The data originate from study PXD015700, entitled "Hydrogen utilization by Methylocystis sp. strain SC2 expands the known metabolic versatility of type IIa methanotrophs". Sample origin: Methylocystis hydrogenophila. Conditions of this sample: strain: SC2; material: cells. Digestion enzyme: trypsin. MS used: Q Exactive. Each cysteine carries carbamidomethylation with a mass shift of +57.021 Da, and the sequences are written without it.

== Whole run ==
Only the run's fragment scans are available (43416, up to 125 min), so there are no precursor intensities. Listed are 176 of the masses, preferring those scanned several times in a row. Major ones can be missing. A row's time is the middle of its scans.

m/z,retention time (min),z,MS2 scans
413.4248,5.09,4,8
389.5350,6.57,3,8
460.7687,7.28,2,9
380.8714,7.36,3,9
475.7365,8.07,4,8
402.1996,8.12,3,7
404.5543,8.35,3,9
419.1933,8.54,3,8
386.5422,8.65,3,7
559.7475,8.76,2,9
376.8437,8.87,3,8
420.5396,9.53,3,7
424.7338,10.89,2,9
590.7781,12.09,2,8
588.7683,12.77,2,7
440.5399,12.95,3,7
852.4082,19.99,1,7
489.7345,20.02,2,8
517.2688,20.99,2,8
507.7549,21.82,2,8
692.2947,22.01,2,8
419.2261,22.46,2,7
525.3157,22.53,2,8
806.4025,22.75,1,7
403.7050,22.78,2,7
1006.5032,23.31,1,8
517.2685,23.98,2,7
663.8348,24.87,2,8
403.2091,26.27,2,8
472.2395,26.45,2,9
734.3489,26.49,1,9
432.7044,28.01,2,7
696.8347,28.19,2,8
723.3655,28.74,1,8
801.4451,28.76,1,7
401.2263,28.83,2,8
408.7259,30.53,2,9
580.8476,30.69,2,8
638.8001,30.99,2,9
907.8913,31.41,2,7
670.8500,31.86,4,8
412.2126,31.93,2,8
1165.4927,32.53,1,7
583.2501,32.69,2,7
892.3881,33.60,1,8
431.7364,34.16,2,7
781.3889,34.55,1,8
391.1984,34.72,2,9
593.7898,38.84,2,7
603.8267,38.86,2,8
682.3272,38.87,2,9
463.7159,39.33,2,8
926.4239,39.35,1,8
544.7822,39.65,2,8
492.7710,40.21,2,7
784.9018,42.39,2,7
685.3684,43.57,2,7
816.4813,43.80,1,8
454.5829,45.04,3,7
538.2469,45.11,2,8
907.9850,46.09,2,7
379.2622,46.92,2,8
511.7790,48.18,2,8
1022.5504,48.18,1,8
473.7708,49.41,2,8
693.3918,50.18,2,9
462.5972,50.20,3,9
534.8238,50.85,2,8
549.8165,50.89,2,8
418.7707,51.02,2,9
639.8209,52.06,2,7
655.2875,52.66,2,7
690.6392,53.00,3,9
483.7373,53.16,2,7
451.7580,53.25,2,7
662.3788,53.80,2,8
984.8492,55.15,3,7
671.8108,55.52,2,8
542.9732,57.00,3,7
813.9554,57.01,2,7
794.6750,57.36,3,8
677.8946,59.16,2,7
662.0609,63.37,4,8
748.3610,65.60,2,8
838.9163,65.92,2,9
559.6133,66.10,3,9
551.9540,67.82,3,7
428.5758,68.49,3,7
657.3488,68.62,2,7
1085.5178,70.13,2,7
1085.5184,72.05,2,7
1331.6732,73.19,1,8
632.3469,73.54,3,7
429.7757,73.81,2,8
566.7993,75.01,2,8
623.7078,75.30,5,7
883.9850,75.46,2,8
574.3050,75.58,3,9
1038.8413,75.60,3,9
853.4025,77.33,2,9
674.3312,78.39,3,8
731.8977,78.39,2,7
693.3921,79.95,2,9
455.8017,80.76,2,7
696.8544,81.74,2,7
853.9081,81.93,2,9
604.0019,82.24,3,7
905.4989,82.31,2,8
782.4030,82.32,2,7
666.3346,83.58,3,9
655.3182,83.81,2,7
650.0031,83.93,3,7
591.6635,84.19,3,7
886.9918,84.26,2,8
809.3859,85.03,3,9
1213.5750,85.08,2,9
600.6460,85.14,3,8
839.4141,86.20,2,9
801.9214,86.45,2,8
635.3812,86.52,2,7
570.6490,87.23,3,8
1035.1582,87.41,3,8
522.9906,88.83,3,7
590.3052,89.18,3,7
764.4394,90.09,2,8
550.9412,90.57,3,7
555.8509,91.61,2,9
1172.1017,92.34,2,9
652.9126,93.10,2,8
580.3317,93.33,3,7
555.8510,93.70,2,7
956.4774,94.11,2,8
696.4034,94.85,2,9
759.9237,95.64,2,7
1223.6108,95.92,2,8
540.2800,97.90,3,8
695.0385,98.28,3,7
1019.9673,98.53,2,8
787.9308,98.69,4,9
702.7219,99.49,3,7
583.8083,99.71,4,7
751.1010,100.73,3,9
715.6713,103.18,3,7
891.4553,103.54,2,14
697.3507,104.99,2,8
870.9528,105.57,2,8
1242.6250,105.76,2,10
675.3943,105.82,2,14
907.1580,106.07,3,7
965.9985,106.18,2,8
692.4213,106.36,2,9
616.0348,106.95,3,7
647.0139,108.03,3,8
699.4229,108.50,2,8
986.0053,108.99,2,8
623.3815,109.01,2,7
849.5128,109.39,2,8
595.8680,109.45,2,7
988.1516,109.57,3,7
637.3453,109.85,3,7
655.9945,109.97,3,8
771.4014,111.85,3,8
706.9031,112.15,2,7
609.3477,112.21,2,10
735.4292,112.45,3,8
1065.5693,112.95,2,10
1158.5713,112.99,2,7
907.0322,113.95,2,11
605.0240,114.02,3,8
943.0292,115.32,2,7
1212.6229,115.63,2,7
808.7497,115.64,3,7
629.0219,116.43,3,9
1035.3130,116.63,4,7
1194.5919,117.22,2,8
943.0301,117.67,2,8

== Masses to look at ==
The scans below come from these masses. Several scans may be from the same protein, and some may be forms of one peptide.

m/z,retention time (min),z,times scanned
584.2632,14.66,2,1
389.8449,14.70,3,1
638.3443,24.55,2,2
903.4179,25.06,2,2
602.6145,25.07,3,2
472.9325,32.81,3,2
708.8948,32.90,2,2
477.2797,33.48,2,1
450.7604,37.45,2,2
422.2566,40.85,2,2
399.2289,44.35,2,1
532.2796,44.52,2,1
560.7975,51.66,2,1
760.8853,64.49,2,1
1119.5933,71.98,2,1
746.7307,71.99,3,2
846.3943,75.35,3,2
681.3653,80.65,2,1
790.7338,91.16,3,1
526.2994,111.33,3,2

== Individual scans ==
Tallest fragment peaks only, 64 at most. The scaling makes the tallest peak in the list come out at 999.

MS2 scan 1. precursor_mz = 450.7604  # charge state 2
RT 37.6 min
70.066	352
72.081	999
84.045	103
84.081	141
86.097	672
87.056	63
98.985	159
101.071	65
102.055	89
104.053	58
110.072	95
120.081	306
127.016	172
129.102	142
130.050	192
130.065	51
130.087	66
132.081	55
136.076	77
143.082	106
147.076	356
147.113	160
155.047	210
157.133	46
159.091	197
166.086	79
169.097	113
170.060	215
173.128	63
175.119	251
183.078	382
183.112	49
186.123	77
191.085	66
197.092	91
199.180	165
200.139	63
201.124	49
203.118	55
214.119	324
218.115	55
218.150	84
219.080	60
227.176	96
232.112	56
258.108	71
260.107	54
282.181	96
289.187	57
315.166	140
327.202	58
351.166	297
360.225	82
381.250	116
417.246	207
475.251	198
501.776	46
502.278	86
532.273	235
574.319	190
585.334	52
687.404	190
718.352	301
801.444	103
Ranked matches:
* VNLVDAAAK (99%)
Protein: Uncharacterized protein (EHO51_12695, A0A3G8M698, Methylocystis rosea)
Assignments:
70.066	352 = ?
72.081	999 = Imm-V
84.045	103 = ?
84.081	141 = Imm-K-NH3
86.097	672 = Imm-L/I
87.056	63 = Imm-N
98.985	159 = ?
101.071	65 = ?
102.055	89 = ?
104.053	58 = ?
110.072	95 = ?
120.081	306 = ?
127.016	172 = ?
129.102	142 = y1-H2O
130.050	192 = ?
130.065	51 = ?
130.087	66 = y1-NH3
132.081	55 = ?
136.076	77 = ?
143.082	106 = ?
147.076	356 = ?
147.113	160 = y1
155.047	210 = ?
157.133	46 = ?
159.091	197 = ?
166.086	79 = ?
169.097	113 = ?
170.060	215 = ?
173.128	63 = ?
175.119	251 = ?
183.078	382 = ?
183.112	49 = ?
186.123	77 = a2
191.085	66 = ?
197.092	91 = b2-NH3
199.180	165 = ?
200.139	63 = y2-H2O
201.124	49 = y2-NH3
203.118	55 = ?
214.119	324 = b2
218.115	55 = ?
218.150	84 = y2
219.080	60 = ?
227.176	96 = ?
232.112	56 = ?
258.108	71 = int. DAA
260.107	54 = ?
282.181	96 = ?
289.187	57 = y3
315.166	140 = ?
327.202	58 = b3
351.166	297 = ?
360.225	82 = y4
381.250	116 = ?
417.246	207 = ?
475.251	198 = y5
501.776	46 = ?
502.278	86 = ?
532.273	235 = ?
574.319	190 = y6
585.334	52 = ?
687.404	190 = y7
718.352	301 = ?
801.444	103 = y8

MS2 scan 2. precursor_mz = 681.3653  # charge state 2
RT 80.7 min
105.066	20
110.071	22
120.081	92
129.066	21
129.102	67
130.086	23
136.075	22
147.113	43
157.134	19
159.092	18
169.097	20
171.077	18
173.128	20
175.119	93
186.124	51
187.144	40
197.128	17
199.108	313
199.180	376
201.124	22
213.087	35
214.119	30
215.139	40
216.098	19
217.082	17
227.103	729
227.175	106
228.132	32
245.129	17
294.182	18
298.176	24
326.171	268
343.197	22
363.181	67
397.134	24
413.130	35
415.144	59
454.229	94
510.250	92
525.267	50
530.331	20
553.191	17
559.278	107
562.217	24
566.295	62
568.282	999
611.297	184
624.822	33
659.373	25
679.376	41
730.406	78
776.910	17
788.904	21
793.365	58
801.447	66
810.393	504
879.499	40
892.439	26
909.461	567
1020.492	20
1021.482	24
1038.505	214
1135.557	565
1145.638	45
Ranked matches:
* LLPEVQATFGMR (99%)
Protein: Efflux transporter outer membrane subunit (F7D13_10375, A0ABX6EIC9, Methylocystis rosea)
Assignments:
105.066	20 = ?
110.071	22 = ?
120.081	92 = Imm-F
129.066	21 = ?
129.102	67 = ?
130.086	23 = ?
136.075	22 = ?
147.113	43 = ?
157.134	19 = ?
159.092	18 = ?
169.097	20 = ?
171.077	18 = ?
173.128	20 = ?
175.119	93 = y1
186.124	51 = ?
187.144	40 = ?
197.128	17 = ?
199.108	313 = int. PE-CO
199.180	376 = a2
201.124	22 = ?
213.087	35 = ?
214.119	30 = ?
215.139	40 = ?
216.098	19 = ?
217.082	17 = ?
227.103	729 = int. PE
227.175	106 = b2
228.132	32 = ?
245.129	17 = ?
294.182	18 = ?
298.176	24 = ?
326.171	268 = int. PEV
343.197	22 = ?
363.181	67 = y3
397.134	24 = ?
413.130	35 = ?
415.144	59 = ?
454.229	94 = int. PEVQ
510.250	92 = y4
525.267	50 = int. PEVQA
530.331	20 = ?
553.191	17 = ?
559.278	107 = y10-H2O²⁺
562.217	24 = ?
566.295	62 = ?
568.282	999 = y10²⁺
611.297	184 = y5
624.822	33 = y11²⁺
659.373	25 = ?
679.376	41 = ?
730.406	78 = ?
776.910	17 = ?
788.904	21 = ?
793.365	58 = y7-NH3
801.447	66 = ?
810.393	504 = y7
879.499	40 = ?
892.439	26 = y8-NH3
909.461	567 = y8
1020.492	20 = y9-H2O
1021.482	24 = y9-NH3
1038.505	214 = y9
1135.557	565 = y10
1145.638	45 = ?

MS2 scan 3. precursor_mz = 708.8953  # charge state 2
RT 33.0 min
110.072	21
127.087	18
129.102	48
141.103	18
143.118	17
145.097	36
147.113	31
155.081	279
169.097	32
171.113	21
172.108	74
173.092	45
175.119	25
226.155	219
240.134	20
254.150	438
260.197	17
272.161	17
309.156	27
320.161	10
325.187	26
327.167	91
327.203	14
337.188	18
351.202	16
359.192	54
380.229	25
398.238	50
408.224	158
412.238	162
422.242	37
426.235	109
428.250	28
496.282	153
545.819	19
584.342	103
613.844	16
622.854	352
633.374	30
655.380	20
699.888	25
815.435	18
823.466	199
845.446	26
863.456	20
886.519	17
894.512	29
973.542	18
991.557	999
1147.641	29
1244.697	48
Ranked matches:
* ATPGVPAPAAPKPDK (99%)
Protein: Endolytic murein transglycosylase (mltG, A0A3G8M9G3, Methylocystis rosea)
Assignments:
110.072	21 = ?
127.087	18 = ?
129.102	48 = y1-H2O
141.103	18 = int. PA-CO
143.118	17 = ?
145.097	36 = a2
147.113	31 = y1
155.081	279 = b2-H2O
169.097	32 = int. PA
171.113	21 = ?
172.108	74 = ?
173.092	45 = b2
175.119	25 = ?
226.155	219 = int. PK
240.134	20 = int. APA
254.150	438 = int. PGV
260.197	17 = ?
272.161	17 = ?
309.156	27 = b4-H2O
320.161	10 = ?
325.187	26 = int. GVPA
327.167	91 = b4
327.203	14 = ?
337.188	18 = int. PAPA
351.202	16 = int. PGVP
359.192	54 = y3
380.229	25 = ?
398.238	50 = a5
408.224	158 = b5-H2O
412.238	162 = y8²⁺
422.242	37 = int. PGVPA
426.235	109 = b5
428.250	28 = ?
496.282	153 = y10²⁺
545.819	19 = y11²⁺
584.342	103 = y5
613.844	16 = y13-H2O²⁺
622.854	352 = y13²⁺
633.374	30 = ?
655.380	20 = y6
699.888	25 = precursor-H2O²⁺
815.435	18 = b10-H2O
823.466	199 = y8
845.446	26 = ?
863.456	20 = ?
886.519	17 = ?
894.512	29 = y9
973.542	18 = y10-H2O
991.557	999 = y10
1147.641	29 = y12
1244.697	48 = y13

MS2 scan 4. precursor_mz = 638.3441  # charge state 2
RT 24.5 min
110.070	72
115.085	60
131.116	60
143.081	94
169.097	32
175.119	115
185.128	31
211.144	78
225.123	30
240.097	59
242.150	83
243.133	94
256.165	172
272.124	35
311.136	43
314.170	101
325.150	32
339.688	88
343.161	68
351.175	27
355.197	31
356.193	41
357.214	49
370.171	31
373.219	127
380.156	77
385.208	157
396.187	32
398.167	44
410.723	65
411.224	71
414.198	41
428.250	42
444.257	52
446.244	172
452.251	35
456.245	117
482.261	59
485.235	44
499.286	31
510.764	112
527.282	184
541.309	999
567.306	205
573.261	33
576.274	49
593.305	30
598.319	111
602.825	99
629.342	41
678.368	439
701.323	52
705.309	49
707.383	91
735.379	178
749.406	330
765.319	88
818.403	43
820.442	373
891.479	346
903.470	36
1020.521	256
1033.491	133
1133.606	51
Ranked matches:
* AALEAAAHPAPTR (99%)
Protein: Endolytic murein transglycosylase (mltG, A0A3G8M9G3, Methylocystis rosea)
Assignments:
110.070	72 = Imm-H
115.085	60 = a2
131.116	60 = ?
143.081	94 = b2
169.097	32 = int. PA
175.119	115 = y1
185.128	31 = int. AL
211.144	78 = ?
225.123	30 = int. LE-H2O
240.097	59 = ?
242.150	83 = ?
243.133	94 = int. LE
256.165	172 = b3
272.124	35 = int. EAA
311.136	43 = ?
314.170	101 = int. ALE
325.150	32 = ?
339.688	88 = y6²⁺
343.161	68 = int. EAAA
351.175	27 = int. AAAH
355.197	31 = ?
356.193	41 = y3-NH3
357.214	49 = a4
370.171	31 = ?
373.219	127 = y3
380.156	77 = ?
385.208	157 = b4
396.187	32 = ?
398.167	44 = ?
410.723	65 = y8²⁺
411.224	71 = ?
414.198	41 = ?
428.250	42 = a5
444.257	52 = y4
446.244	172 = y9²⁺
452.251	35 = ?
456.245	117 = b5
482.261	59 = ?
485.235	44 = ?
499.286	31 = a6
510.764	112 = y10²⁺
527.282	184 = b6
541.309	999 = y5
567.306	205 = y11²⁺
573.261	33 = ?
576.274	49 = ?
593.305	30 = ?
598.319	111 = b7
602.825	99 = y12²⁺
629.342	41 = precursor-H2O²⁺
678.368	439 = y6
701.323	52 = ?
705.309	49 = ?
707.383	91 = a8
735.379	178 = b8
749.406	330 = y7
765.319	88 = ?
818.403	43 = ?
820.442	373 = y8
891.479	346 = y9
903.470	36 = b10
1020.521	256 = y10
1033.491	133 = ?
1133.606	51 = y11

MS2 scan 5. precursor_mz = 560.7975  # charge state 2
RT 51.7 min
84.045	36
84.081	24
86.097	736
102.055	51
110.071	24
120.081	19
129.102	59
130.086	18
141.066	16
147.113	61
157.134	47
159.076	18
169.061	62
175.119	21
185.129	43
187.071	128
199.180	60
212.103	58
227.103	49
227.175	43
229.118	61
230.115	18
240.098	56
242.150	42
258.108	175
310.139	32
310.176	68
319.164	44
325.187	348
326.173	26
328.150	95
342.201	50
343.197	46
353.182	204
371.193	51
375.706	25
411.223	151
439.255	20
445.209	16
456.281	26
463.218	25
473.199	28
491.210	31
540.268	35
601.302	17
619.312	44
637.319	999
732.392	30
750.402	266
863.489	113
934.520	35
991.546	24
Ranked matches:
* EGALLPETYK (99%)
Protein: Endolytic murein transglycosylase (mltG, A0A3G8M9G3, Methylocystis rosea)
Assignments:
84.045	36 = Imm-E-H2O
84.081	24 = Imm-K-NH3
86.097	736 = Imm-L/I
102.055	51 = a1
110.071	24 = ?
120.081	19 = ?
129.102	59 = y1-H2O
130.086	18 = y1-NH3
141.066	16 = ?
147.113	61 = y1
157.134	47 = int. AL-CO
159.076	18 = a2
169.061	62 = b2-H2O
175.119	21 = ?
185.129	43 = int. AL
187.071	128 = b2
199.180	60 = int. LL-CO
212.103	58 = ?
227.103	49 = int. PE
227.175	43 = int. LL
229.118	61 = ?
230.115	18 = a3
240.098	56 = b3-H2O
242.150	42 = int. GAL
258.108	175 = b3
310.139	32 = int. PET-H2O
310.176	68 = y2
319.164	44 = y5²⁺
325.187	348 = ?
326.173	26 = ?
328.150	95 = int. PET
342.201	50 = ?
343.197	46 = a4
353.182	204 = b4-H2O
371.193	51 = b4
375.706	25 = y6²⁺
411.223	151 = y3
439.255	20 = ?
445.209	16 = ?
456.281	26 = ?
463.218	25 = ?
473.199	28 = ?
491.210	31 = ?
540.268	35 = y4
601.302	17 = ?
619.312	44 = y5-H2O
637.319	999 = y5
732.392	30 = y6-H2O
750.402	266 = y6
863.489	113 = y7
934.520	35 = y8
991.546	24 = y9

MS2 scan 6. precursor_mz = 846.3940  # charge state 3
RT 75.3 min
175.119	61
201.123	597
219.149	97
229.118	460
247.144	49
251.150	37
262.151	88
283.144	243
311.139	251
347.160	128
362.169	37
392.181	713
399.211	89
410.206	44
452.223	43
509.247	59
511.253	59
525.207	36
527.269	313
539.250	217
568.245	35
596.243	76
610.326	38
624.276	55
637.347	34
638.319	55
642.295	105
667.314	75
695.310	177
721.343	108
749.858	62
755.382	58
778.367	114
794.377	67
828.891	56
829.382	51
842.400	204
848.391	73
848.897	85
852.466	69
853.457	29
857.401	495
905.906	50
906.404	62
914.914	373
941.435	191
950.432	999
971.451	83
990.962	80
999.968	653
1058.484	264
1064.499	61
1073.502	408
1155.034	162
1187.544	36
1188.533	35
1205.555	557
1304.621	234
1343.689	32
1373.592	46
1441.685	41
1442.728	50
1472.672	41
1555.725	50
Ranked matches:
* DLYFVADGTGGHVFSESLDQHSR (99%)
Protein: Endolytic murein transglycosylase (mltG, A0A3G8M9G3, Methylocystis rosea)
Assignments:
175.119	61 = y1
201.123	597 = a2
219.149	97 = int. FV-CO
229.118	460 = b2
247.144	49 = int. FV
251.150	37 = ?
262.151	88 = y2
283.144	243 = int. YF-CO
311.139	251 = int. YF
347.160	128 = ?
362.169	37 = ?
392.181	713 = b3
399.211	89 = y3
410.206	44 = int. YFV
452.223	43 = ?
509.247	59 = ?
511.253	59 = a4
525.207	36 = ?
527.269	313 = y4
539.250	217 = b4
568.245	35 = ?
596.243	76 = ?
610.326	38 = a5
624.276	55 = ?
637.347	34 = ?
638.319	55 = b5
642.295	105 = y5
667.314	75 = ?
695.310	177 = ?
721.343	108 = y12²⁺
749.858	62 = y13²⁺
755.382	58 = y6
778.367	114 = y14²⁺
794.377	67 = ?
828.891	56 = y15²⁺
829.382	51 = ?
842.400	204 = ?
848.391	73 = b16²⁺
848.897	85 = b16²⁺+i
852.466	69 = ?
853.457	29 = ?
857.401	495 = y16²⁺
905.906	50 = y17-H2O²⁺
906.404	62 = y17-NH3²⁺
914.914	373 = y17²⁺
941.435	191 = y18-H2O²⁺
950.432	999 = y18²⁺
971.451	83 = y8
990.962	80 = y19-H2O²⁺
999.968	653 = y19²⁺
1058.484	264 = y9
1064.499	61 = y20-H2O²⁺
1073.502	408 = y20²⁺
1155.034	162 = y21²⁺
1187.544	36 = y10-H2O
1188.533	35 = y10-NH3
1205.555	557 = y10
1304.621	234 = y11
1343.689	32 = ?
1373.592	46 = ?
1441.685	41 = y12
1442.728	50 = ?
1472.672	41 = ?
1555.725	50 = y14

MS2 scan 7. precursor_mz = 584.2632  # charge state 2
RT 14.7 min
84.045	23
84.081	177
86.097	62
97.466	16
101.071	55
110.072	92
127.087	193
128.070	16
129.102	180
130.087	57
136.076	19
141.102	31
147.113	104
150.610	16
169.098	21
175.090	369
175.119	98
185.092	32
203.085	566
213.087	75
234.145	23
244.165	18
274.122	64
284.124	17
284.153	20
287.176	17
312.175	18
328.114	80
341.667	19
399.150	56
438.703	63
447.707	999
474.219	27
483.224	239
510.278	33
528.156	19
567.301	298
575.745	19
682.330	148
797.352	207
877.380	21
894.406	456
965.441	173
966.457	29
Ranked matches:
* AMAPDDGPTHR (99%)
Protein: Endolytic murein transglycosylase (mltG, A0A3G8M9G3, Methylocystis rosea)
Assignments:
84.045	23 = ?
84.081	177 = ?
86.097	62 = ?
97.466	16 = ?
101.071	55 = ?
110.072	92 = Imm-H
127.087	193 = ?
128.070	16 = ?
129.102	180 = ?
130.087	57 = ?
136.076	19 = ?
141.102	31 = int. AP-CO
147.113	104 = ?
150.610	16 = ?
169.098	21 = int. AP
175.090	369 = a2
175.119	98 = y1
185.092	32 = int. PD-CO
203.085	566 = b2
213.087	75 = int. PD
234.145	23 = ?
244.165	18 = ?
274.122	64 = b3
284.124	17 = int. APD
284.153	20 = y5²⁺
287.176	17 = ?
312.175	18 = y2
328.114	80 = int. PDD
341.667	19 = y6²⁺
399.150	56 = int. APDD
438.703	63 = y8-H2O²⁺
447.707	999 = y8²⁺
474.219	27 = y9-H2O²⁺
483.224	239 = y9²⁺
510.278	33 = y4
528.156	19 = ?
567.301	298 = y5
575.745	19 = precursor-NH3²⁺
682.330	148 = y6
797.352	207 = y7
877.380	21 = y8-NH3
894.406	456 = y8
965.441	173 = y9
966.457	29 = ?

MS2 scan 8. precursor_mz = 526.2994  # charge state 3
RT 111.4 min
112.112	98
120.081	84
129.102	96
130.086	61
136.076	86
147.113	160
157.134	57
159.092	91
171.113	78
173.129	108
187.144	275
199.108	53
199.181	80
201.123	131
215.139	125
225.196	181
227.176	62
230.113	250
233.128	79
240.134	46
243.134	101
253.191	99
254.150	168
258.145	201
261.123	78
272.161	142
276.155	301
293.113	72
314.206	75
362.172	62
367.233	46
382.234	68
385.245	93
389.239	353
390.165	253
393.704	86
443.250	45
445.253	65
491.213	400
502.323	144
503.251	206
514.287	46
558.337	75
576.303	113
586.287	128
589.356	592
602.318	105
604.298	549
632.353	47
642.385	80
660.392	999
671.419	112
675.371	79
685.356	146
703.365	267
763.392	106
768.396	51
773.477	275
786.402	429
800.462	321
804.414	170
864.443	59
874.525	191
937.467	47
Ranked matches:
* TPYELVTLASIVE[Methyl]K (50%)
Protein: Endolytic murein transglycosylase (mltG, A0A3G8M9G3, Methylocystis rosea), if the peptide is right
Assignments:
112.112	98 = ?
120.081	84 = ?
129.102	96 = y1-H2O
130.086	61 = y1-NH3
136.076	86 = Imm-Y
147.113	160 = y1
157.134	57 = ?
159.092	91 = ?
171.113	78 = a2
173.129	108 = int. VT-CO
187.144	275 = int. TL-CO
199.108	53 = b2
199.181	80 = ?
201.123	131 = int. VT
215.139	125 = int. TL
225.196	181 = ?
227.176	62 = ?
230.113	250 = ?
233.128	79 = int. PY-CO
240.134	46 = ?
243.134	101 = int. EL
253.191	99 = ?
254.150	168 = ?
258.145	201 = ?
261.123	78 = int. PY
272.161	142 = y2-H2O
276.155	301 = ?
293.113	72 = int. YE
314.206	75 = int. LVT
362.172	62 = b3
367.233	46 = ?
382.234	68 = ?
385.245	93 = int. VTLA
389.239	353 = y3
390.165	253 = int. PYE
393.704	86 = ?
443.250	45 = int. ELVT
445.253	65 = ?
491.213	400 = b4
502.323	144 = y4
503.251	206 = int. PYEL
514.287	46 = ?
558.337	75 = ?
576.303	113 = a5
586.287	128 = b5-H2O
589.356	592 = y5
602.318	105 = int. PYELV
604.298	549 = b5
632.353	47 = ?
642.385	80 = y6-H2O
660.392	999 = y6
671.419	112 = ?
675.371	79 = a6
685.356	146 = b6-H2O
703.365	267 = b6
763.392	106 = ?
768.396	51 = ?
773.477	275 = y7
786.402	429 = b7-H2O
800.462	321 = ?
804.414	170 = b7
864.443	59 = ?
874.525	191 = y8
937.467	47 = ?

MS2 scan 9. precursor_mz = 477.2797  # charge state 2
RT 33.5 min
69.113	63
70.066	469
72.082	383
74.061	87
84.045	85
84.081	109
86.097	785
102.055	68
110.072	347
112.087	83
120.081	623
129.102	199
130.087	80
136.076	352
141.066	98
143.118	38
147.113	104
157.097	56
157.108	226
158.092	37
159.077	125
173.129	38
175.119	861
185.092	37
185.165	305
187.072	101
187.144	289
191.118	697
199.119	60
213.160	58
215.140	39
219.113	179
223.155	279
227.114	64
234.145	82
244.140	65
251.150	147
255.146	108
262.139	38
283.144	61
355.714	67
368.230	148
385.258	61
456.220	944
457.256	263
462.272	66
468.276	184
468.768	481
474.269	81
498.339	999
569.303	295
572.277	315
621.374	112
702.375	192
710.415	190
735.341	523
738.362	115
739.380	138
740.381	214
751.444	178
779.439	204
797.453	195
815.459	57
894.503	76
Ranked matches:
* RSPDLPLR (99%)
Protein: Endolytic murein transglycosylase (mltG, A0A3G8M9G3, Methylocystis rosea)
Assignments:
69.113	63 = ?
70.066	469 = Imm-P
72.082	383 = ?
74.061	87 = ?
84.045	85 = ?
84.081	109 = ?
86.097	785 = Imm-L/I
102.055	68 = ?
110.072	347 = ?
112.087	83 = Imm-R-NH3
120.081	623 = ?
129.102	199 = ?
130.087	80 = ?
136.076	352 = ?
141.066	98 = ?
143.118	38 = ?
147.113	104 = ?
157.097	56 = int. SP-CO
157.108	226 = y1-H2O
158.092	37 = y1-NH3
159.077	125 = ?
173.129	38 = ?
175.119	861 = y1
185.092	37 = int. SP
185.165	305 = ?
187.072	101 = ?
187.144	289 = ?
191.118	697 = ?
199.119	60 = ?
213.160	58 = ?
215.140	39 = ?
219.113	179 = ?
223.155	279 = ?
227.114	64 = b2-NH3
234.145	82 = ?
244.140	65 = b2
251.150	147 = ?
255.146	108 = ?
262.139	38 = ?
283.144	61 = ?
355.714	67 = y6²⁺
368.230	148 = y3-NH3
385.258	61 = y3
456.220	944 = b4
457.256	263 = ?
462.272	66 = ?
468.276	184 = precursor-H2O²⁺
468.768	481 = precursor-NH3²⁺
474.269	81 = ?
498.339	999 = y4
569.303	295 = b5
572.277	315 = ?
621.374	112 = ?
702.375	192 = ?
710.415	190 = y6
735.341	523 = ?
738.362	115 = ?
739.380	138 = ?
740.381	214 = ?
751.444	178 = a7
779.439	204 = b7
797.453	195 = y7
815.459	57 = ?
894.503	76 = ?

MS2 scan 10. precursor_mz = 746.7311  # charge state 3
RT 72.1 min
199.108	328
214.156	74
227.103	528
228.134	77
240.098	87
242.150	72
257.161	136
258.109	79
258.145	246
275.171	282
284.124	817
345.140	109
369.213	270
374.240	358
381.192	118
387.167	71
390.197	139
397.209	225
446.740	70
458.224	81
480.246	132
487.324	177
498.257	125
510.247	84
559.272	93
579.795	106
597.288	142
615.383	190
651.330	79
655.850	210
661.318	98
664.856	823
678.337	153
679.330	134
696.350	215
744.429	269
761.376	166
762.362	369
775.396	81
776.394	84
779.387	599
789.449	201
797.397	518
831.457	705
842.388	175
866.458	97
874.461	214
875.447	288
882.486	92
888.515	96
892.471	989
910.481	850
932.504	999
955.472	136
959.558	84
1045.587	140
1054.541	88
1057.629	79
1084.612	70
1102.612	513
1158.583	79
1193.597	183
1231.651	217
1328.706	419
Ranked matches:
* QIMHSVTIPEGLTSEQIVQK (99%)
Protein: Endolytic murein transglycosylase (mltG, A0A3G8M9G3, Methylocystis rosea)
Assignments:
199.108	328 = int. PE-CO
214.156	74 = a2
227.103	528 = int. PE
228.134	77 = int. VQ
240.098	87 = int. EQ-H2O
242.150	72 = b2
257.161	136 = y2-H2O
258.109	79 = int. EQ
258.145	246 = y2-NH3
275.171	282 = y2
284.124	817 = int. PEG
345.140	109 = int. SEQ
369.213	270 = ?
374.240	358 = y3
381.192	118 = ?
387.167	71 = ?
390.197	139 = b7-H2O²⁺
397.209	225 = int. IPEG
446.740	70 = b8-H2O²⁺
458.224	81 = int. SEQI
480.246	132 = ?
487.324	177 = y4
498.257	125 = int. PEGLT
510.247	84 = b4
559.272	93 = ?
579.795	106 = ?
597.288	142 = ?
615.383	190 = y5
651.330	79 = ?
655.850	210 = y12-H2O²⁺
661.318	98 = ?
664.856	823 = y12²⁺
678.337	153 = b6-H2O
679.330	134 = ?
696.350	215 = b6
744.429	269 = y6
761.376	166 = ?
762.362	369 = ?
775.396	81 = ?
776.394	84 = ?
779.387	599 = b7-H2O
789.449	201 = ?
797.397	518 = b7
831.457	705 = y7
842.388	175 = ?
866.458	97 = ?
874.461	214 = ?
875.447	288 = ?
882.486	92 = a8
888.515	96 = ?
892.471	989 = b8-H2O
910.481	850 = b8
932.504	999 = y8
955.472	136 = ?
959.558	84 = ?
1045.587	140 = y9
1054.541	88 = ?
1057.629	79 = ?
1084.612	70 = ?
1102.612	513 = y10
1158.583	79 = ?
1193.597	183 = b11
1231.651	217 = y11
1328.706	419 = y12

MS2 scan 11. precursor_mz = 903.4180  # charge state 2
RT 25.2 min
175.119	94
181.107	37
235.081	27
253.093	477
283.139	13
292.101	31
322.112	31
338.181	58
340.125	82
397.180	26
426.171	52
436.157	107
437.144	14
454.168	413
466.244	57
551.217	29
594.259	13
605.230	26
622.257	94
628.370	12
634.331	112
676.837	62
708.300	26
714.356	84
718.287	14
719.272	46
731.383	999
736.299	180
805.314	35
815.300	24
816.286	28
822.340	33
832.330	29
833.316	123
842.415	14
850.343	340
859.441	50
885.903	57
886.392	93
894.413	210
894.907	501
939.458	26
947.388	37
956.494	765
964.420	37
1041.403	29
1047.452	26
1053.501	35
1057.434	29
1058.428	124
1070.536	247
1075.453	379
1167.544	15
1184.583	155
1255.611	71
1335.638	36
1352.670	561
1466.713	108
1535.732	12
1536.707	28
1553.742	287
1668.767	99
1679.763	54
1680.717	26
Ranked matches:
* HDSNPANNPQPPAQYR (99%)
Protein: Uncharacterized protein (EHO51_12695, A0A3G8M698, Methylocystis rosea)
Assignments:
175.119	94 = y1
181.107	37 = ?
235.081	27 = b2-H2O
253.093	477 = b2
283.139	13 = int. NPA
292.101	31 = ?
322.112	31 = b3-H2O
338.181	58 = y2
340.125	82 = b3
397.180	26 = int. NPAN
426.171	52 = a4
436.157	107 = b4-H2O
437.144	14 = b4-NH3
454.168	413 = b4
466.244	57 = y3
551.217	29 = b5
594.259	13 = a6
605.230	26 = b6-NH3
622.257	94 = b6
628.370	12 = ?
634.331	112 = y5
676.837	62 = y12²⁺
708.300	26 = a7
714.356	84 = y6-NH3
718.287	14 = b7-H2O
719.272	46 = b7-NH3
731.383	999 = y6
736.299	180 = b7
805.314	35 = ?
815.300	24 = ?
816.286	28 = ?
822.340	33 = ?
832.330	29 = b8-H2O
833.316	123 = b8-NH3
842.415	14 = y7-NH3
850.343	340 = b8
859.441	50 = y7
885.903	57 = ?
886.392	93 = ?
894.413	210 = precursor-H2O²⁺
894.907	501 = precursor-NH3²⁺
939.458	26 = y8-NH3
947.388	37 = b9
956.494	765 = y8
964.420	37 = ?
1041.403	29 = ?
1047.452	26 = ?
1053.501	35 = y9-NH3
1057.434	29 = b10-H2O
1058.428	124 = b10-NH3
1070.536	247 = y9
1075.453	379 = b10
1167.544	15 = y10-NH3
1184.583	155 = y10
1255.611	71 = y11
1335.638	36 = y12-NH3
1352.670	561 = y12
1466.713	108 = y13
1535.732	12 = y14-H2O
1536.707	28 = y14-NH3
1553.742	287 = y14
1668.767	99 = y15
1679.763	54 = ?
1680.717	26 = ?

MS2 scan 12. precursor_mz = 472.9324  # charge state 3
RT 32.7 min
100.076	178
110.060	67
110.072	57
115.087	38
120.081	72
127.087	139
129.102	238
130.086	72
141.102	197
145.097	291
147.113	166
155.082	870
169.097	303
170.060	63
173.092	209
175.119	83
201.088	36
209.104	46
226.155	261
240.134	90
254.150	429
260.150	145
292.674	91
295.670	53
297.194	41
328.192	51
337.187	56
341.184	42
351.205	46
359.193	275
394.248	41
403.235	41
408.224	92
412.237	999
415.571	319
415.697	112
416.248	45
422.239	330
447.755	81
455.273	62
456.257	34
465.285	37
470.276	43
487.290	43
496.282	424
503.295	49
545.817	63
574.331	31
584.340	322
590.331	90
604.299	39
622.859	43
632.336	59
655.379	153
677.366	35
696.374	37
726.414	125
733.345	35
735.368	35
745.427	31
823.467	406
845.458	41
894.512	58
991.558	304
The same neutral mass as scan 3, at another charge and at about the same time. Recurring here: scan 3's y6, y8, y8²⁺, y9, y10, y10²⁺, y11²⁺ and y13²⁺.
Ranked matches:
* ATPGVPAPAAPKPDK (99%)
Protein: Endolytic murein transglycosylase (mltG, A0A3G8M9G3, Methylocystis rosea)
Assignments:
100.076	178 = ?
110.060	67 = ?
110.072	57 = ?
115.087	38 = ?
120.081	72 = ?
127.087	139 = ?
129.102	238 = y1-H2O
130.086	72 = y1-NH3
141.102	197 = int. PA-CO
145.097	291 = a2
147.113	166 = y1
155.082	870 = b2-H2O
169.097	303 = int. PA
170.060	63 = ?
173.092	209 = b2
175.119	83 = ?
201.088	36 = ?
209.104	46 = ?
226.155	261 = int. PK
240.134	90 = int. APA
254.150	429 = int. PGV
260.150	145 = ?
292.674	91 = y5²⁺
295.670	53 = ?
297.194	41 = int. APK
328.192	51 = y6²⁺
337.187	56 = int. PAPA
341.184	42 = y3-H2O
351.205	46 = int. PGVP
359.193	275 = y3
394.248	41 = int. APKP
403.235	41 = y8-H2O²⁺
408.224	92 = b5-H2O
412.237	999 = y8²⁺
415.571	319 = y13³⁺
415.697	112 = ?
416.248	45 = ?
422.239	330 = int. PGVPA
447.755	81 = y9²⁺
455.273	62 = ?
456.257	34 = ?
465.285	37 = int. PAAPK
470.276	43 = ?
487.290	43 = y4
496.282	424 = y10²⁺
503.295	49 = ?
545.817	63 = y11²⁺
574.331	31 = y12²⁺
584.340	322 = y5
590.331	90 = ?
604.299	39 = ?
622.859	43 = y13²⁺
632.336	59 = ?
655.379	153 = y6
677.366	35 = ?
696.374	37 = ?
726.414	125 = y7
733.345	35 = ?
735.368	35 = ?
745.427	31 = ?
823.467	406 = y8
845.458	41 = ?
894.512	58 = y9
991.558	304 = y10

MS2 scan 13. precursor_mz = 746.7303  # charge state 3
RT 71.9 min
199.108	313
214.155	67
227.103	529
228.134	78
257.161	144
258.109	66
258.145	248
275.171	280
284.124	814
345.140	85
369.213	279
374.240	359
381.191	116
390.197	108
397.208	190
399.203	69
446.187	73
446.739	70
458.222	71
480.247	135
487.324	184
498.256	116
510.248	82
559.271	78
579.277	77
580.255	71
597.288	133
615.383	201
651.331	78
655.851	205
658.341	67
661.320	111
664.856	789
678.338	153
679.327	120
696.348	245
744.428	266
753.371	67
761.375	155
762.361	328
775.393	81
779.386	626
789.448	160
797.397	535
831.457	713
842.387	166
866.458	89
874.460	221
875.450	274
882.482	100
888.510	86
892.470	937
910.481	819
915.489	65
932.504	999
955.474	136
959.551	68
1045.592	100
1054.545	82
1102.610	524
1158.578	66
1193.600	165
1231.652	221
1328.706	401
Same precursor as scan 10 and at about the same time. The peaks in common include scan 10's y6, y7, y8, y9, y10, y11, y12 and y12²⁺.
Ranked matches:
* QIMHSVTIPEGLTSEQIVQK (99%)
Protein: Endolytic murein transglycosylase (mltG, A0A3G8M9G3, Methylocystis rosea)
Assignments:
199.108	313 = int. PE-CO
214.155	67 = a2
227.103	529 = int. PE
228.134	78 = int. VQ
257.161	144 = y2-H2O
258.109	66 = int. EQ
258.145	248 = y2-NH3
275.171	280 = y2
284.124	814 = int. PEG
345.140	85 = int. SEQ
369.213	279 = ?
374.240	359 = y3
381.191	116 = ?
390.197	108 = b7-H2O²⁺
397.208	190 = int. IPEG
399.203	69 = b7²⁺
446.187	73 = int. TSEQ
446.739	70 = b8-H2O²⁺
458.222	71 = int. SEQI
480.247	135 = ?
487.324	184 = y4
498.256	116 = int. PEGLT
510.248	82 = b4
559.271	78 = ?
579.277	77 = ?
580.255	71 = b5-NH3
597.288	133 = ?
615.383	201 = y5
651.331	78 = ?
655.851	205 = y12-H2O²⁺
658.341	67 = ?
661.320	111 = ?
664.856	789 = y12²⁺
678.338	153 = b6-H2O
679.327	120 = b6-NH3
696.348	245 = b6
744.428	266 = y6
753.371	67 = ?
761.375	155 = ?
762.361	328 = ?
775.393	81 = ?
779.386	626 = b7-H2O
789.448	160 = ?
797.397	535 = b7
831.457	713 = y7
842.387	166 = ?
866.458	89 = ?
874.460	221 = ?
875.450	274 = ?
882.482	100 = a8
888.510	86 = ?
892.470	937 = b8-H2O
910.481	819 = b8
915.489	65 = ?
932.504	999 = y8
955.474	136 = ?
959.551	68 = ?
1045.592	100 = y9
1054.545	82 = ?
1102.610	524 = y10
1158.578	66 = ?
1193.600	165 = b11
1231.652	221 = y11
1328.706	401 = y12

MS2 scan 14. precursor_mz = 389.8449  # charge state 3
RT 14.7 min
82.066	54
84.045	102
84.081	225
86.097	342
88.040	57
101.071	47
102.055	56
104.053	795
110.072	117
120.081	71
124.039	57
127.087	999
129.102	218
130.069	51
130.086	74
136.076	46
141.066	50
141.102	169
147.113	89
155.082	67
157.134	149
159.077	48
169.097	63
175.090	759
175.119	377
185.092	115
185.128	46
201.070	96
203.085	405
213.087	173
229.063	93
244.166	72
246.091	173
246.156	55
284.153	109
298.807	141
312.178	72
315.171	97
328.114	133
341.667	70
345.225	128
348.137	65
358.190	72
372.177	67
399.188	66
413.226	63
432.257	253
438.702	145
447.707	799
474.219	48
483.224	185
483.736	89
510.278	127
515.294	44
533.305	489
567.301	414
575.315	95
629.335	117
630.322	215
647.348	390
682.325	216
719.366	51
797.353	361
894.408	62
The same neutral mass as scan 7, in a different charge state and at about the same time. Shared peaks include that scan's y5, y5²⁺, y6, y6²⁺, y7, y8, y8²⁺ and y9²⁺.
Ranked matches:
* AMAPDDGPTHR (99%)
Protein: Endolytic murein transglycosylase (mltG, A0A3G8M9G3, Methylocystis rosea)
Assignments:
82.066	54 = ?
84.045	102 = ?
84.081	225 = ?
86.097	342 = ?
88.040	57 = Imm-D
101.071	47 = ?
102.055	56 = ?
104.053	795 = Imm-M
110.072	117 = Imm-H
120.081	71 = ?
124.039	57 = ?
127.087	999 = int. GP-CO
129.102	218 = ?
130.069	51 = ?
130.086	74 = ?
136.076	46 = ?
141.066	50 = ?
141.102	169 = int. AP-CO
147.113	89 = ?
155.082	67 = int. GP
157.134	149 = ?
159.077	48 = ?
169.097	63 = int. AP
175.090	759 = a2
175.119	377 = y1
185.092	115 = int. PD-CO
185.128	46 = ?
201.070	96 = ?
203.085	405 = b2
213.087	173 = int. PD
229.063	93 = ?
244.166	72 = ?
246.091	173 = ?
246.156	55 = ?
284.153	109 = y5²⁺
298.807	141 = y8³⁺
312.178	72 = y2
315.171	97 = ?
328.114	133 = int. PDD
341.667	70 = y6²⁺
345.225	128 = ?
348.137	65 = ?
358.190	72 = ?
372.177	67 = ?
399.188	66 = ?
413.226	63 = y3
432.257	253 = ?
438.702	145 = y8-H2O²⁺
447.707	799 = y8²⁺
474.219	48 = y9-H2O²⁺
483.224	185 = y9²⁺
483.736	89 = ?
510.278	127 = y4
515.294	44 = ?
533.305	489 = ?
567.301	414 = y5
575.315	95 = ?
629.335	117 = ?
630.322	215 = ?
647.348	390 = ?
682.325	216 = y6
719.366	51 = ?
797.353	361 = y7
894.408	62 = y8

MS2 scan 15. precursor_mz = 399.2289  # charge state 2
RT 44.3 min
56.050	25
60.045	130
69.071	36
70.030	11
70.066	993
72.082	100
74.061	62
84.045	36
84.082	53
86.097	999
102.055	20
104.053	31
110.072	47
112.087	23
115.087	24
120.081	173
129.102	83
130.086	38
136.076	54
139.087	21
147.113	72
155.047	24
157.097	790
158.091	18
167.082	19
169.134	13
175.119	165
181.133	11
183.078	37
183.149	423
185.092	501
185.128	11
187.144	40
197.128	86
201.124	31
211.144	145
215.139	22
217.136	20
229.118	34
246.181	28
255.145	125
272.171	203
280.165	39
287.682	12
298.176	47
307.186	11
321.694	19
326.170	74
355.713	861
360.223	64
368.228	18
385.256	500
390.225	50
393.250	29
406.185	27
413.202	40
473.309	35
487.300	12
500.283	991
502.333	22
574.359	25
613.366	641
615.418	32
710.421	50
Ranked matches:
* SPLDPLR (50%)
Assignments:
56.050	25 = ?
60.045	130 = a1
69.071	36 = ?
70.030	11 = ?
70.066	993 = Imm-P
72.082	100 = ?
74.061	62 = ?
84.045	36 = ?
84.082	53 = ?
86.097	999 = Imm-L/I
102.055	20 = ?
104.053	31 = ?
110.072	47 = ?
112.087	23 = Imm-R-NH3
115.087	24 = ?
120.081	173 = ?
129.102	83 = ?
130.086	38 = ?
136.076	54 = ?
139.087	21 = ?
147.113	72 = ?
155.047	24 = ?
157.097	790 = a2
158.091	18 = y1-NH3
167.082	19 = b2-H2O
169.134	13 = ?
175.119	165 = y1
181.133	11 = ?
183.078	37 = ?
183.149	423 = int. PL-CO
185.092	501 = b2
185.128	11 = ?
187.144	40 = ?
197.128	86 = ?
201.124	31 = int. LD-CO
211.144	145 = int. PL
215.139	22 = ?
217.136	20 = ?
229.118	34 = int. LD
246.181	28 = ?
255.145	125 = ?
272.171	203 = ?
280.165	39 = b3-H2O
287.682	12 = ?
298.176	47 = b3
307.186	11 = y5²⁺
321.694	19 = ?
326.170	74 = int. PLD
355.713	861 = y6²⁺
360.223	64 = ?
368.228	18 = y3-NH3
385.256	500 = y3
390.225	50 = precursor-H2O²⁺
393.250	29 = ?
406.185	27 = ?
413.202	40 = b4
473.309	35 = ?
487.300	12 = ?
500.283	991 = y4
502.333	22 = ?
574.359	25 = ?
613.366	641 = y5
615.418	32 = ?
710.421	50 = y6

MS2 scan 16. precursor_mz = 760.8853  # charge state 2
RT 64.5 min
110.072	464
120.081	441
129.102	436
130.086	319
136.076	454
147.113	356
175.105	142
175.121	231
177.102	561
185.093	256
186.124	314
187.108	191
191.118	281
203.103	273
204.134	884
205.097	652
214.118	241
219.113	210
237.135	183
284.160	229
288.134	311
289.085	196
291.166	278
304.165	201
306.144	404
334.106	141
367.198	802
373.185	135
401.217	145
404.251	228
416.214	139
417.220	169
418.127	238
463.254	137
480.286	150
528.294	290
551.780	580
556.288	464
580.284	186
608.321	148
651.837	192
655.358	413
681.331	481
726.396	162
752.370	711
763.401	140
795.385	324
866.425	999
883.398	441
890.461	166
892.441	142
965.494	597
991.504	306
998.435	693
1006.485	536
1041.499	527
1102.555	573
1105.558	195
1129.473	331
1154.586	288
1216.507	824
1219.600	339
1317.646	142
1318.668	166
Ranked matches:
* AFSIHVAGEEIYGK (90%)
Protein: Uncharacterized protein (EHO51_12695, A0A3G8M698, Methylocystis rosea)
Assignments:
110.072	464 = Imm-H
120.081	441 = Imm-F
129.102	436 = y1-H2O
130.086	319 = y1-NH3
136.076	454 = Imm-Y
147.113	356 = y1
175.105	142 = ?
175.121	231 = ?
177.102	561 = ?
185.093	256 = ?
186.124	314 = y2-H2O
187.108	191 = y2-NH3
191.118	281 = a2
203.103	273 = ?
204.134	884 = y2
205.097	652 = ?
214.118	241 = ?
219.113	210 = b2
237.135	183 = int. HV
284.160	229 = ?
288.134	311 = b3-H2O
289.085	196 = ?
291.166	278 = ?
304.165	201 = ?
306.144	404 = b3
334.106	141 = ?
367.198	802 = y3
373.185	135 = ?
401.217	145 = b4-H2O
404.251	228 = ?
416.214	139 = ?
417.220	169 = ?
418.127	238 = ?
463.254	137 = y4-NH3
480.286	150 = y4
528.294	290 = a5
551.780	580 = y10²⁺
556.288	464 = b5
580.284	186 = ?
608.321	148 = y11²⁺
651.837	192 = y12²⁺
655.358	413 = b6
681.331	481 = ?
726.396	162 = b7
752.370	711 = ?
763.401	140 = ?
795.385	324 = y7
866.425	999 = y8
883.398	441 = ?
890.461	166 = ?
892.441	142 = ?
965.494	597 = y9
991.504	306 = ?
998.435	693 = ?
1006.485	536 = ?
1041.499	527 = b10
1102.555	573 = y10
1105.558	195 = ?
1129.473	331 = ?
1154.586	288 = b11
1216.507	824 = ?
1219.600	339 = ?
1317.646	142 = b12
1318.668	166 = ?

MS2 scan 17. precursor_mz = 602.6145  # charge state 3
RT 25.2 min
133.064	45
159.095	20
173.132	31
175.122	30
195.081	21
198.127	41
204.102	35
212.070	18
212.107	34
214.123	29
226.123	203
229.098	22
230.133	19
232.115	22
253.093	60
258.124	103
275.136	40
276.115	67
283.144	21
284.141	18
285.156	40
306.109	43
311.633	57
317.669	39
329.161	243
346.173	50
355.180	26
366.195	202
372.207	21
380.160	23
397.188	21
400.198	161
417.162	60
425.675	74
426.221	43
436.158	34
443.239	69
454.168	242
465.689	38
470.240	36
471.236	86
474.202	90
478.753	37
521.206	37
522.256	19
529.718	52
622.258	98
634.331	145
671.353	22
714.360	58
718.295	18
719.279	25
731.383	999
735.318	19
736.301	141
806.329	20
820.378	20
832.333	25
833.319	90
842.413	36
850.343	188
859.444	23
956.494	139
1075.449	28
Same neutral mass as scan 11, at another charge and at about the same time. Shared peaks include that scan's b6, b7, b8, b10, y5, y6, y7 and y8.
Ranked matches:
* HDSNPANNPQPPAQYR (99%)
Protein: Uncharacterized protein (EHO51_12695, A0A3G8M698, Methylocystis rosea)
Assignments:
133.064	45 = ?
159.095	20 = ?
173.132	31 = ?
175.122	30 = ?
195.081	21 = ?
198.127	41 = ?
204.102	35 = ?
212.070	18 = ?
212.107	34 = ?
214.123	29 = ?
226.123	203 = ?
229.098	22 = ?
230.133	19 = ?
232.115	22 = ?
253.093	60 = b2
258.124	103 = ?
275.136	40 = ?
276.115	67 = b5²⁺
283.144	21 = ?
284.141	18 = ?
285.156	40 = ?
306.109	43 = ?
311.633	57 = b6²⁺
317.669	39 = y5²⁺
329.161	243 = ?
346.173	50 = ?
355.180	26 = ?
366.195	202 = y6²⁺
372.207	21 = ?
380.160	23 = ?
397.188	21 = ?
400.198	161 = ?
417.162	60 = b8-NH3²⁺
425.675	74 = b8²⁺
426.221	43 = ?
436.158	34 = b4-H2O
443.239	69 = ?
454.168	242 = b4
465.689	38 = b9-NH3²⁺
470.240	36 = y8-NH3²⁺
471.236	86 = ?
474.202	90 = b9²⁺
478.753	37 = y8²⁺
521.206	37 = ?
522.256	19 = ?
529.718	52 = b10-NH3²⁺
622.258	98 = b6
634.331	145 = y5
671.353	22 = ?
714.360	58 = y6-NH3
718.295	18 = b7-H2O
719.279	25 = b7-NH3
731.383	999 = y6
735.318	19 = ?
736.301	141 = b7
806.329	20 = ?
820.378	20 = ?
832.333	25 = b8-H2O
833.319	90 = b8-NH3
842.413	36 = y7-NH3
850.343	188 = b8
859.444	23 = y7
956.494	139 = y8
1075.449	28 = b10

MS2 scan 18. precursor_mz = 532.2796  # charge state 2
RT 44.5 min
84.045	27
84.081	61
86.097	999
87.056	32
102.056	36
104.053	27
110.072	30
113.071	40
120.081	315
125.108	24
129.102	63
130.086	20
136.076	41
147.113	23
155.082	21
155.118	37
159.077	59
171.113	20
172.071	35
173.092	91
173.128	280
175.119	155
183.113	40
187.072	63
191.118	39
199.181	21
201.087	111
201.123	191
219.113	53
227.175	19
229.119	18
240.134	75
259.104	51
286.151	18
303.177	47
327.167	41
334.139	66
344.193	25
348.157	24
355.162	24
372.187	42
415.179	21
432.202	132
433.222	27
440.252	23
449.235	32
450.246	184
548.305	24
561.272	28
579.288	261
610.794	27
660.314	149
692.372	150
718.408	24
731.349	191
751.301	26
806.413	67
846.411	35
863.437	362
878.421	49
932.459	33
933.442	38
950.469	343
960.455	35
Ranked matches:
* LSGNLEFQR (99%)
Protein: Efflux transporter outer membrane subunit (F7D13_10375, A0ABX6EIC9, Methylocystis rosea)
Assignments:
84.045	27 = Imm-E-H2O
84.081	61 = ?
86.097	999 = Imm-L/I
87.056	32 = Imm-N
102.056	36 = Imm-E
104.053	27 = ?
110.072	30 = ?
113.071	40 = ?
120.081	315 = Imm-F
125.108	24 = ?
129.102	63 = ?
130.086	20 = ?
136.076	41 = ?
147.113	23 = ?
155.082	21 = ?
155.118	37 = ?
159.077	59 = ?
171.113	20 = ?
172.071	35 = int. GN
173.092	91 = ?
173.128	280 = a2
175.119	155 = y1
183.113	40 = b2-H2O
187.072	63 = ?
191.118	39 = ?
199.181	21 = ?
201.087	111 = ?
201.123	191 = b2
219.113	53 = ?
227.175	19 = ?
229.119	18 = ?
240.134	75 = b3-H2O
259.104	51 = int. SGN
286.151	18 = y2-NH3
303.177	47 = y2
327.167	41 = ?
334.139	66 = ?
344.193	25 = a4
348.157	24 = ?
355.162	24 = b4-NH3
372.187	42 = b4
415.179	21 = ?
432.202	132 = ?
433.222	27 = y3-NH3
440.252	23 = ?
449.235	32 = ?
450.246	184 = y3
548.305	24 = ?
561.272	28 = y4-H2O
579.288	261 = y4
610.794	27 = ?
660.314	149 = ?
692.372	150 = y5
718.408	24 = ?
731.349	191 = ?
751.301	26 = ?
806.413	67 = y6
846.411	35 = y7-NH3
863.437	362 = y7
878.421	49 = ?
932.459	33 = y8-H2O
933.442	38 = y8-NH3
950.469	343 = y8
960.455	35 = ?
Further peaks fit a co-eluting peptide: DAFAEVPCR, 2+, precursor 532.74. Ions: b2 187.072, b3 334.139, y3 432.202, y5 660.314, y6 731.349, y7 878.421

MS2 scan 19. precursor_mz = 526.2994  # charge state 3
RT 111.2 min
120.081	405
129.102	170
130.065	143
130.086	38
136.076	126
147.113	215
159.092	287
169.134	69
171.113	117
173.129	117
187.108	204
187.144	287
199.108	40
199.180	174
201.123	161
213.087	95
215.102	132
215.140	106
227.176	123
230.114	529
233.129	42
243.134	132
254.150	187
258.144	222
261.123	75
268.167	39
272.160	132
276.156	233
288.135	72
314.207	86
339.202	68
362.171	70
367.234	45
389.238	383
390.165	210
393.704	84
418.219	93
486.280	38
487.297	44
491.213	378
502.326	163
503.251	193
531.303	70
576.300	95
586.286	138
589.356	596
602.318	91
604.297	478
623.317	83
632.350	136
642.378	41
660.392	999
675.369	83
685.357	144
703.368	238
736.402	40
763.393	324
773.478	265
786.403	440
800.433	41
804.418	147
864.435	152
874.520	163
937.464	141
Ranked matches:
* TPYELVTLASIVE[Methyl]K (55%)
Protein: Endolytic murein transglycosylase (mltG, A0A3G8M9G3, Methylocystis rosea), if the peptide is right
Assignments:
120.081	405 = ?
129.102	170 = y1-H2O
130.065	143 = ?
130.086	38 = y1-NH3
136.076	126 = Imm-Y
147.113	215 = y1
159.092	287 = ?
169.134	69 = ?
171.113	117 = a2
173.129	117 = int. VT-CO
187.108	204 = ?
187.144	287 = int. TL-CO
199.108	40 = b2
199.180	174 = ?
201.123	161 = int. VT
213.087	95 = ?
215.102	132 = ?
215.140	106 = int. TL
227.176	123 = ?
230.114	529 = ?
233.129	42 = int. PY-CO
243.134	132 = int. EL
254.150	187 = ?
258.144	222 = ?
261.123	75 = int. PY
268.167	39 = ?
272.160	132 = y2-H2O
276.156	233 = ?
288.135	72 = ?
314.207	86 = int. LVT
339.202	68 = ?
362.171	70 = b3
367.234	45 = ?
389.238	383 = y3
390.165	210 = int. PYE
393.704	84 = ?
418.219	93 = ?
486.280	38 = ?
487.297	44 = y9²⁺
491.213	378 = b4
502.326	163 = y4
503.251	193 = int. PYEL
531.303	70 = ?
576.300	95 = a5
586.286	138 = b5-H2O
589.356	596 = y5
602.318	91 = int. PYELV
604.297	478 = b5
623.317	83 = ?
632.350	136 = ?
642.378	41 = y6-H2O
660.392	999 = y6
675.369	83 = a6
685.357	144 = b6-H2O
703.368	238 = b6
736.402	40 = ?
763.393	324 = ?
773.478	265 = y7
786.403	440 = b7-H2O
800.433	41 = ?
804.418	147 = b7
864.435	152 = ?
874.520	163 = y8
937.464	141 = ?

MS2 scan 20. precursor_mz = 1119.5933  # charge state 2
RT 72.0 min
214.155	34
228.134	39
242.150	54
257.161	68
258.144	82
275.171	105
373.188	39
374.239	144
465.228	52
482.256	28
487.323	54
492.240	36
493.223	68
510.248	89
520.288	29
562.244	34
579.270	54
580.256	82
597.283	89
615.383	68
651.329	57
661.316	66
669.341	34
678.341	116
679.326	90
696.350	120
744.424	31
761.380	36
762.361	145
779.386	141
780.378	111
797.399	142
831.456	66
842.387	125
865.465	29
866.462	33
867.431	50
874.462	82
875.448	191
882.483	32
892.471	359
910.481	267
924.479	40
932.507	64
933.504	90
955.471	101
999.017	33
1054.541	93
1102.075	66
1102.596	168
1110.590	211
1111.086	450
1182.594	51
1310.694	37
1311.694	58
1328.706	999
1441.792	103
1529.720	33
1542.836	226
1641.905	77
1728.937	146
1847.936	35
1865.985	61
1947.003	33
Same neutral mass as scan 10, in a different charge state and at about the same time. Shared peaks include that scan's y2, y3, y4, y5, y6, y7, y8 and y12.
Ranked matches:
* QIMHSVTIPEGLTSEQIVQK (99%)
Protein: Endolytic murein transglycosylase (mltG, A0A3G8M9G3, Methylocystis rosea)
Assignments:
214.155	34 = a2
228.134	39 = int. VQ
242.150	54 = b2
257.161	68 = y2-H2O
258.144	82 = y2-NH3
275.171	105 = y2
373.188	39 = b3
374.239	144 = y3
465.228	52 = ?
482.256	28 = a4
487.323	54 = y4
492.240	36 = b4-H2O
493.223	68 = b4-NH3
510.248	89 = b4
520.288	29 = ?
562.244	34 = ?
579.270	54 = b5-H2O
580.256	82 = b5-NH3
597.283	89 = b5
615.383	68 = y5
651.329	57 = ?
661.316	66 = ?
669.341	34 = ?
678.341	116 = b6-H2O
679.326	90 = b6-NH3
696.350	120 = b6
744.424	31 = y6
761.380	36 = ?
762.361	145 = ?
779.386	141 = b7-H2O
780.378	111 = b7-NH3
797.399	142 = b7
831.456	66 = y7
842.387	125 = ?
865.465	29 = ?
866.462	33 = ?
867.431	50 = b16-H2O²⁺
874.462	82 = ?
875.448	191 = ?
882.483	32 = a8
892.471	359 = b8-H2O
910.481	267 = b8
924.479	40 = ?
932.507	64 = y8
933.504	90 = y17²⁺
955.471	101 = ?
999.017	33 = y18²⁺
1054.541	93 = ?
1102.075	66 = ?
1102.596	168 = ?
1110.590	211 = precursor-H2O²⁺
1111.086	450 = precursor-NH3²⁺
1182.594	51 = ?
1310.694	37 = y12-H2O
1311.694	58 = y12-H2O+i
1328.706	999 = y12
1441.792	103 = y13
1529.720	33 = ?
1542.836	226 = y14
1641.905	77 = y15
1728.937	146 = y16
1847.936	35 = b17-NH3
1865.985	61 = y17
1947.003	33 = b18-NH3

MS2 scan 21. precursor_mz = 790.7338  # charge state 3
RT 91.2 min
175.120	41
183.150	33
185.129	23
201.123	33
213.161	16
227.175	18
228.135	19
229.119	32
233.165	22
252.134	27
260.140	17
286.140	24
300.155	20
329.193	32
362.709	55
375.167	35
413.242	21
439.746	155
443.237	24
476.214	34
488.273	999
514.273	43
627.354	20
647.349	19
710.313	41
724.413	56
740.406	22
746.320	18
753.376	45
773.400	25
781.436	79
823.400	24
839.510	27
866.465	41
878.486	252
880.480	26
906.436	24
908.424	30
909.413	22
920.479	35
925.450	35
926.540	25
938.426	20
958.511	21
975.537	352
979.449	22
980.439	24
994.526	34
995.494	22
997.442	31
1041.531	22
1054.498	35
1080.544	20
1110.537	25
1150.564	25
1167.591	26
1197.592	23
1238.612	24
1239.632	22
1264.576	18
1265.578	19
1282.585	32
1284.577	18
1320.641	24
Ranked matches:
* WTPYNTYAIDGLPPGPIANPGR (99%)
Protein: Endolytic murein transglycosylase (mltG, A0A3G8M9G3, Methylocystis rosea)
Assignments:
175.120	41 = y1
183.150	33 = ?
185.129	23 = int. AI
201.123	33 = int. ID-CO
213.161	16 = ?
227.175	18 = ?
228.135	19 = ?
229.119	32 = int. ID
233.165	22 = ?
252.134	27 = int. PPG
260.140	17 = a2
286.140	24 = int. IDG
300.155	20 = int. AID
329.193	32 = y3
362.709	55 = y7²⁺
375.167	35 = int. PYN
413.242	21 = ?
439.746	155 = y9²⁺
443.237	24 = y4
476.214	34 = int. TPYN
488.273	999 = y10²⁺
514.273	43 = y5
627.354	20 = y6
647.349	19 = ?
710.313	41 = int. PYNTYA
724.413	56 = y7
740.406	22 = ?
746.320	18 = b6-NH3
753.376	45 = ?
773.400	25 = ?
781.436	79 = y8
823.400	24 = ?
839.510	27 = ?
866.465	41 = ?
878.486	252 = y9
880.480	26 = ?
906.436	24 = ?
908.424	30 = ?
909.413	22 = ?
920.479	35 = ?
925.450	35 = ?
926.540	25 = ?
938.426	20 = ?
958.511	21 = y10-NH3
975.537	352 = y10
979.449	22 = ?
980.439	24 = ?
994.526	34 = ?
995.494	22 = ?
997.442	31 = b8
1041.531	22 = ?
1054.498	35 = ?
1080.544	20 = ?
1110.537	25 = b9
1150.564	25 = ?
1167.591	26 = ?
1197.592	23 = ?
1238.612	24 = ?
1239.632	22 = ?
1264.576	18 = b11-H2O
1265.578	19 = b11-H2O+i
1282.585	32 = b11
1284.577	18 = ?
1320.641	24 = ?

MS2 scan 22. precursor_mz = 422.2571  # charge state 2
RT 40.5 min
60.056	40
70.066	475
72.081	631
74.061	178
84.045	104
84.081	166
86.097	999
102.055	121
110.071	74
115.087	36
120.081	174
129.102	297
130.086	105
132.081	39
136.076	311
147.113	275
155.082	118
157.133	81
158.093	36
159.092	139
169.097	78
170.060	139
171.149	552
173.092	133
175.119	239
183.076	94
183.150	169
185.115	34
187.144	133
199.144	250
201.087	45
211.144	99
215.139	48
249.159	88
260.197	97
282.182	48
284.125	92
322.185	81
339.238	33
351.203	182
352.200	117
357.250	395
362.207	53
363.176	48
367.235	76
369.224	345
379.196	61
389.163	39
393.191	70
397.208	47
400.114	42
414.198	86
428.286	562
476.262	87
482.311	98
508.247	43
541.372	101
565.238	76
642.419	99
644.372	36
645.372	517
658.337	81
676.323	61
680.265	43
Ranked matches:
* VVYIPPR (55%)
* VVYLPPR (30%)
Mass alone cannot separate the I and L versions.
Protein: Endolytic murein transglycosylase (mltG, A0A3G8M9G3, Methylocystis rosea)
Assignments, assuming the first:
60.056	40 = ?
70.066	475 = Imm-P
72.081	631 = Imm-V
74.061	178 = ?
84.045	104 = ?
84.081	166 = ?
86.097	999 = Imm-L/I
102.055	121 = ?
110.071	74 = ?
115.087	36 = ?
120.081	174 = ?
129.102	297 = ?
130.086	105 = ?
132.081	39 = ?
136.076	311 = Imm-Y
147.113	275 = ?
155.082	118 = ?
157.133	81 = ?
158.093	36 = y1-NH3
159.092	139 = ?
169.097	78 = ?
170.060	139 = ?
171.149	552 = a2
173.092	133 = ?
175.119	239 = y1
183.076	94 = ?
183.150	169 = int. IP-CO
185.115	34 = ?
187.144	133 = ?
199.144	250 = b2
201.087	45 = ?
211.144	99 = int. IP
215.139	48 = ?
249.159	88 = ?
260.197	97 = ?
282.182	48 = ?
284.125	92 = ?
322.185	81 = ?
339.238	33 = ?
351.203	182 = ?
352.200	117 = y3-NH3
357.250	395 = ?
362.207	53 = b3
363.176	48 = ?
367.235	76 = ?
369.224	345 = y3
379.196	61 = ?
389.163	39 = ?
393.191	70 = ?
397.208	47 = ?
400.114	42 = ?
414.198	86 = ?
428.286	562 = ?
476.262	87 = ?
482.311	98 = y4
508.247	43 = ?
541.372	101 = ?
565.238	76 = ?
642.419	99 = ?
644.372	36 = ?
645.372	517 = y5
658.337	81 = ?
676.323	61 = ?
680.265	43 = ?
Further peaks fit a co-eluting peptide: EATLAPLK, 2+, precursor 421.75. Ions: y1 147.113, b2 201.087, y2 260.197, y3 357.250, y4 428.286, y5 541.372, y6 642.419

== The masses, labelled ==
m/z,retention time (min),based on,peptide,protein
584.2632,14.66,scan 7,AMAPDDGPTHR,mltG
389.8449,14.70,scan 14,AMAPDDGPTHR,mltG
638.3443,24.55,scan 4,AALEAAAHPAPTR,mltG
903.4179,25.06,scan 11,HDSNPANNPQPPAQYR,Uncharacterized protein (A0A3G8M698)
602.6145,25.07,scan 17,HDSNPANNPQPPAQYR,Uncharacterized protein (A0A3G8M698)
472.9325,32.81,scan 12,ATPGVPAPAAPKPDK,mltG
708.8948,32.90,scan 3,ATPGVPAPAAPKPDK,mltG
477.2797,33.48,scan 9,RSPDLPLR,mltG
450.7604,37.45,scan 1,VNLVDAAAK,Uncharacterized protein (A0A3G8M698)
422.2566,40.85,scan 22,VVYIPPR (I or L uncertain),mltG
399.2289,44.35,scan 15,SPLDPLR (only a guess),-
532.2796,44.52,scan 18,LSGNLEFQR,Efflux transporter outer membrane subunit (A0ABX6EIC9)
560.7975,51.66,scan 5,EGALLPETYK,mltG
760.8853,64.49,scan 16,AFSIHVAGEEIYGK,Uncharacterized protein (A0A3G8M698)
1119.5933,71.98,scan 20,QIMHSVTIPEGLTSEQIVQK,mltG
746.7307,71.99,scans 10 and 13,QIMHSVTIPEGLTSEQIVQK,mltG
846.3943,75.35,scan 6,DLYFVADGTGGHVFSESLDQHSR,mltG
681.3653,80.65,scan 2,LLPEVQATFGMR,Efflux transporter outer membrane subunit (A0ABX6EIC9)
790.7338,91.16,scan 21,WTPYNTYAIDGLPPGPIANPGR,mltG
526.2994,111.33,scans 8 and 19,TPYELVTLASIVE[Methyl]K (uncertain),"mltG, if the peptide is right"

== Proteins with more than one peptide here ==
- Scans 1, 11, 16 and 17: 3 peptides of Uncharacterized protein (EHO51_12695, A0A3G8M698, Methylocystis rosea). These scans cover residues 11-19, 88-101 and 126-141 of its 141 residues.
- Scans 2 and 18: 2 peptides of Efflux transporter outer membrane subunit (F7D13_10375, A0ABX6EIC9, Methylocystis rosea). These scans cover residues 98-109 and 369-377 of its 510 residues.
- Scans 3, 4, 5, 6, 7, 9, 10, 12, 13, 14, 20, 21 and 22: 9 peptides of Endolytic murein transglycosylase (mltG, A0A3G8M9G3, Methylocystis rosea). These scans cover residues 381-387, 447-466, 483-492, 521-528, 596-653, 673-687 and 711-721 of its 907 residues. Scans 8 and 19 may belong here too.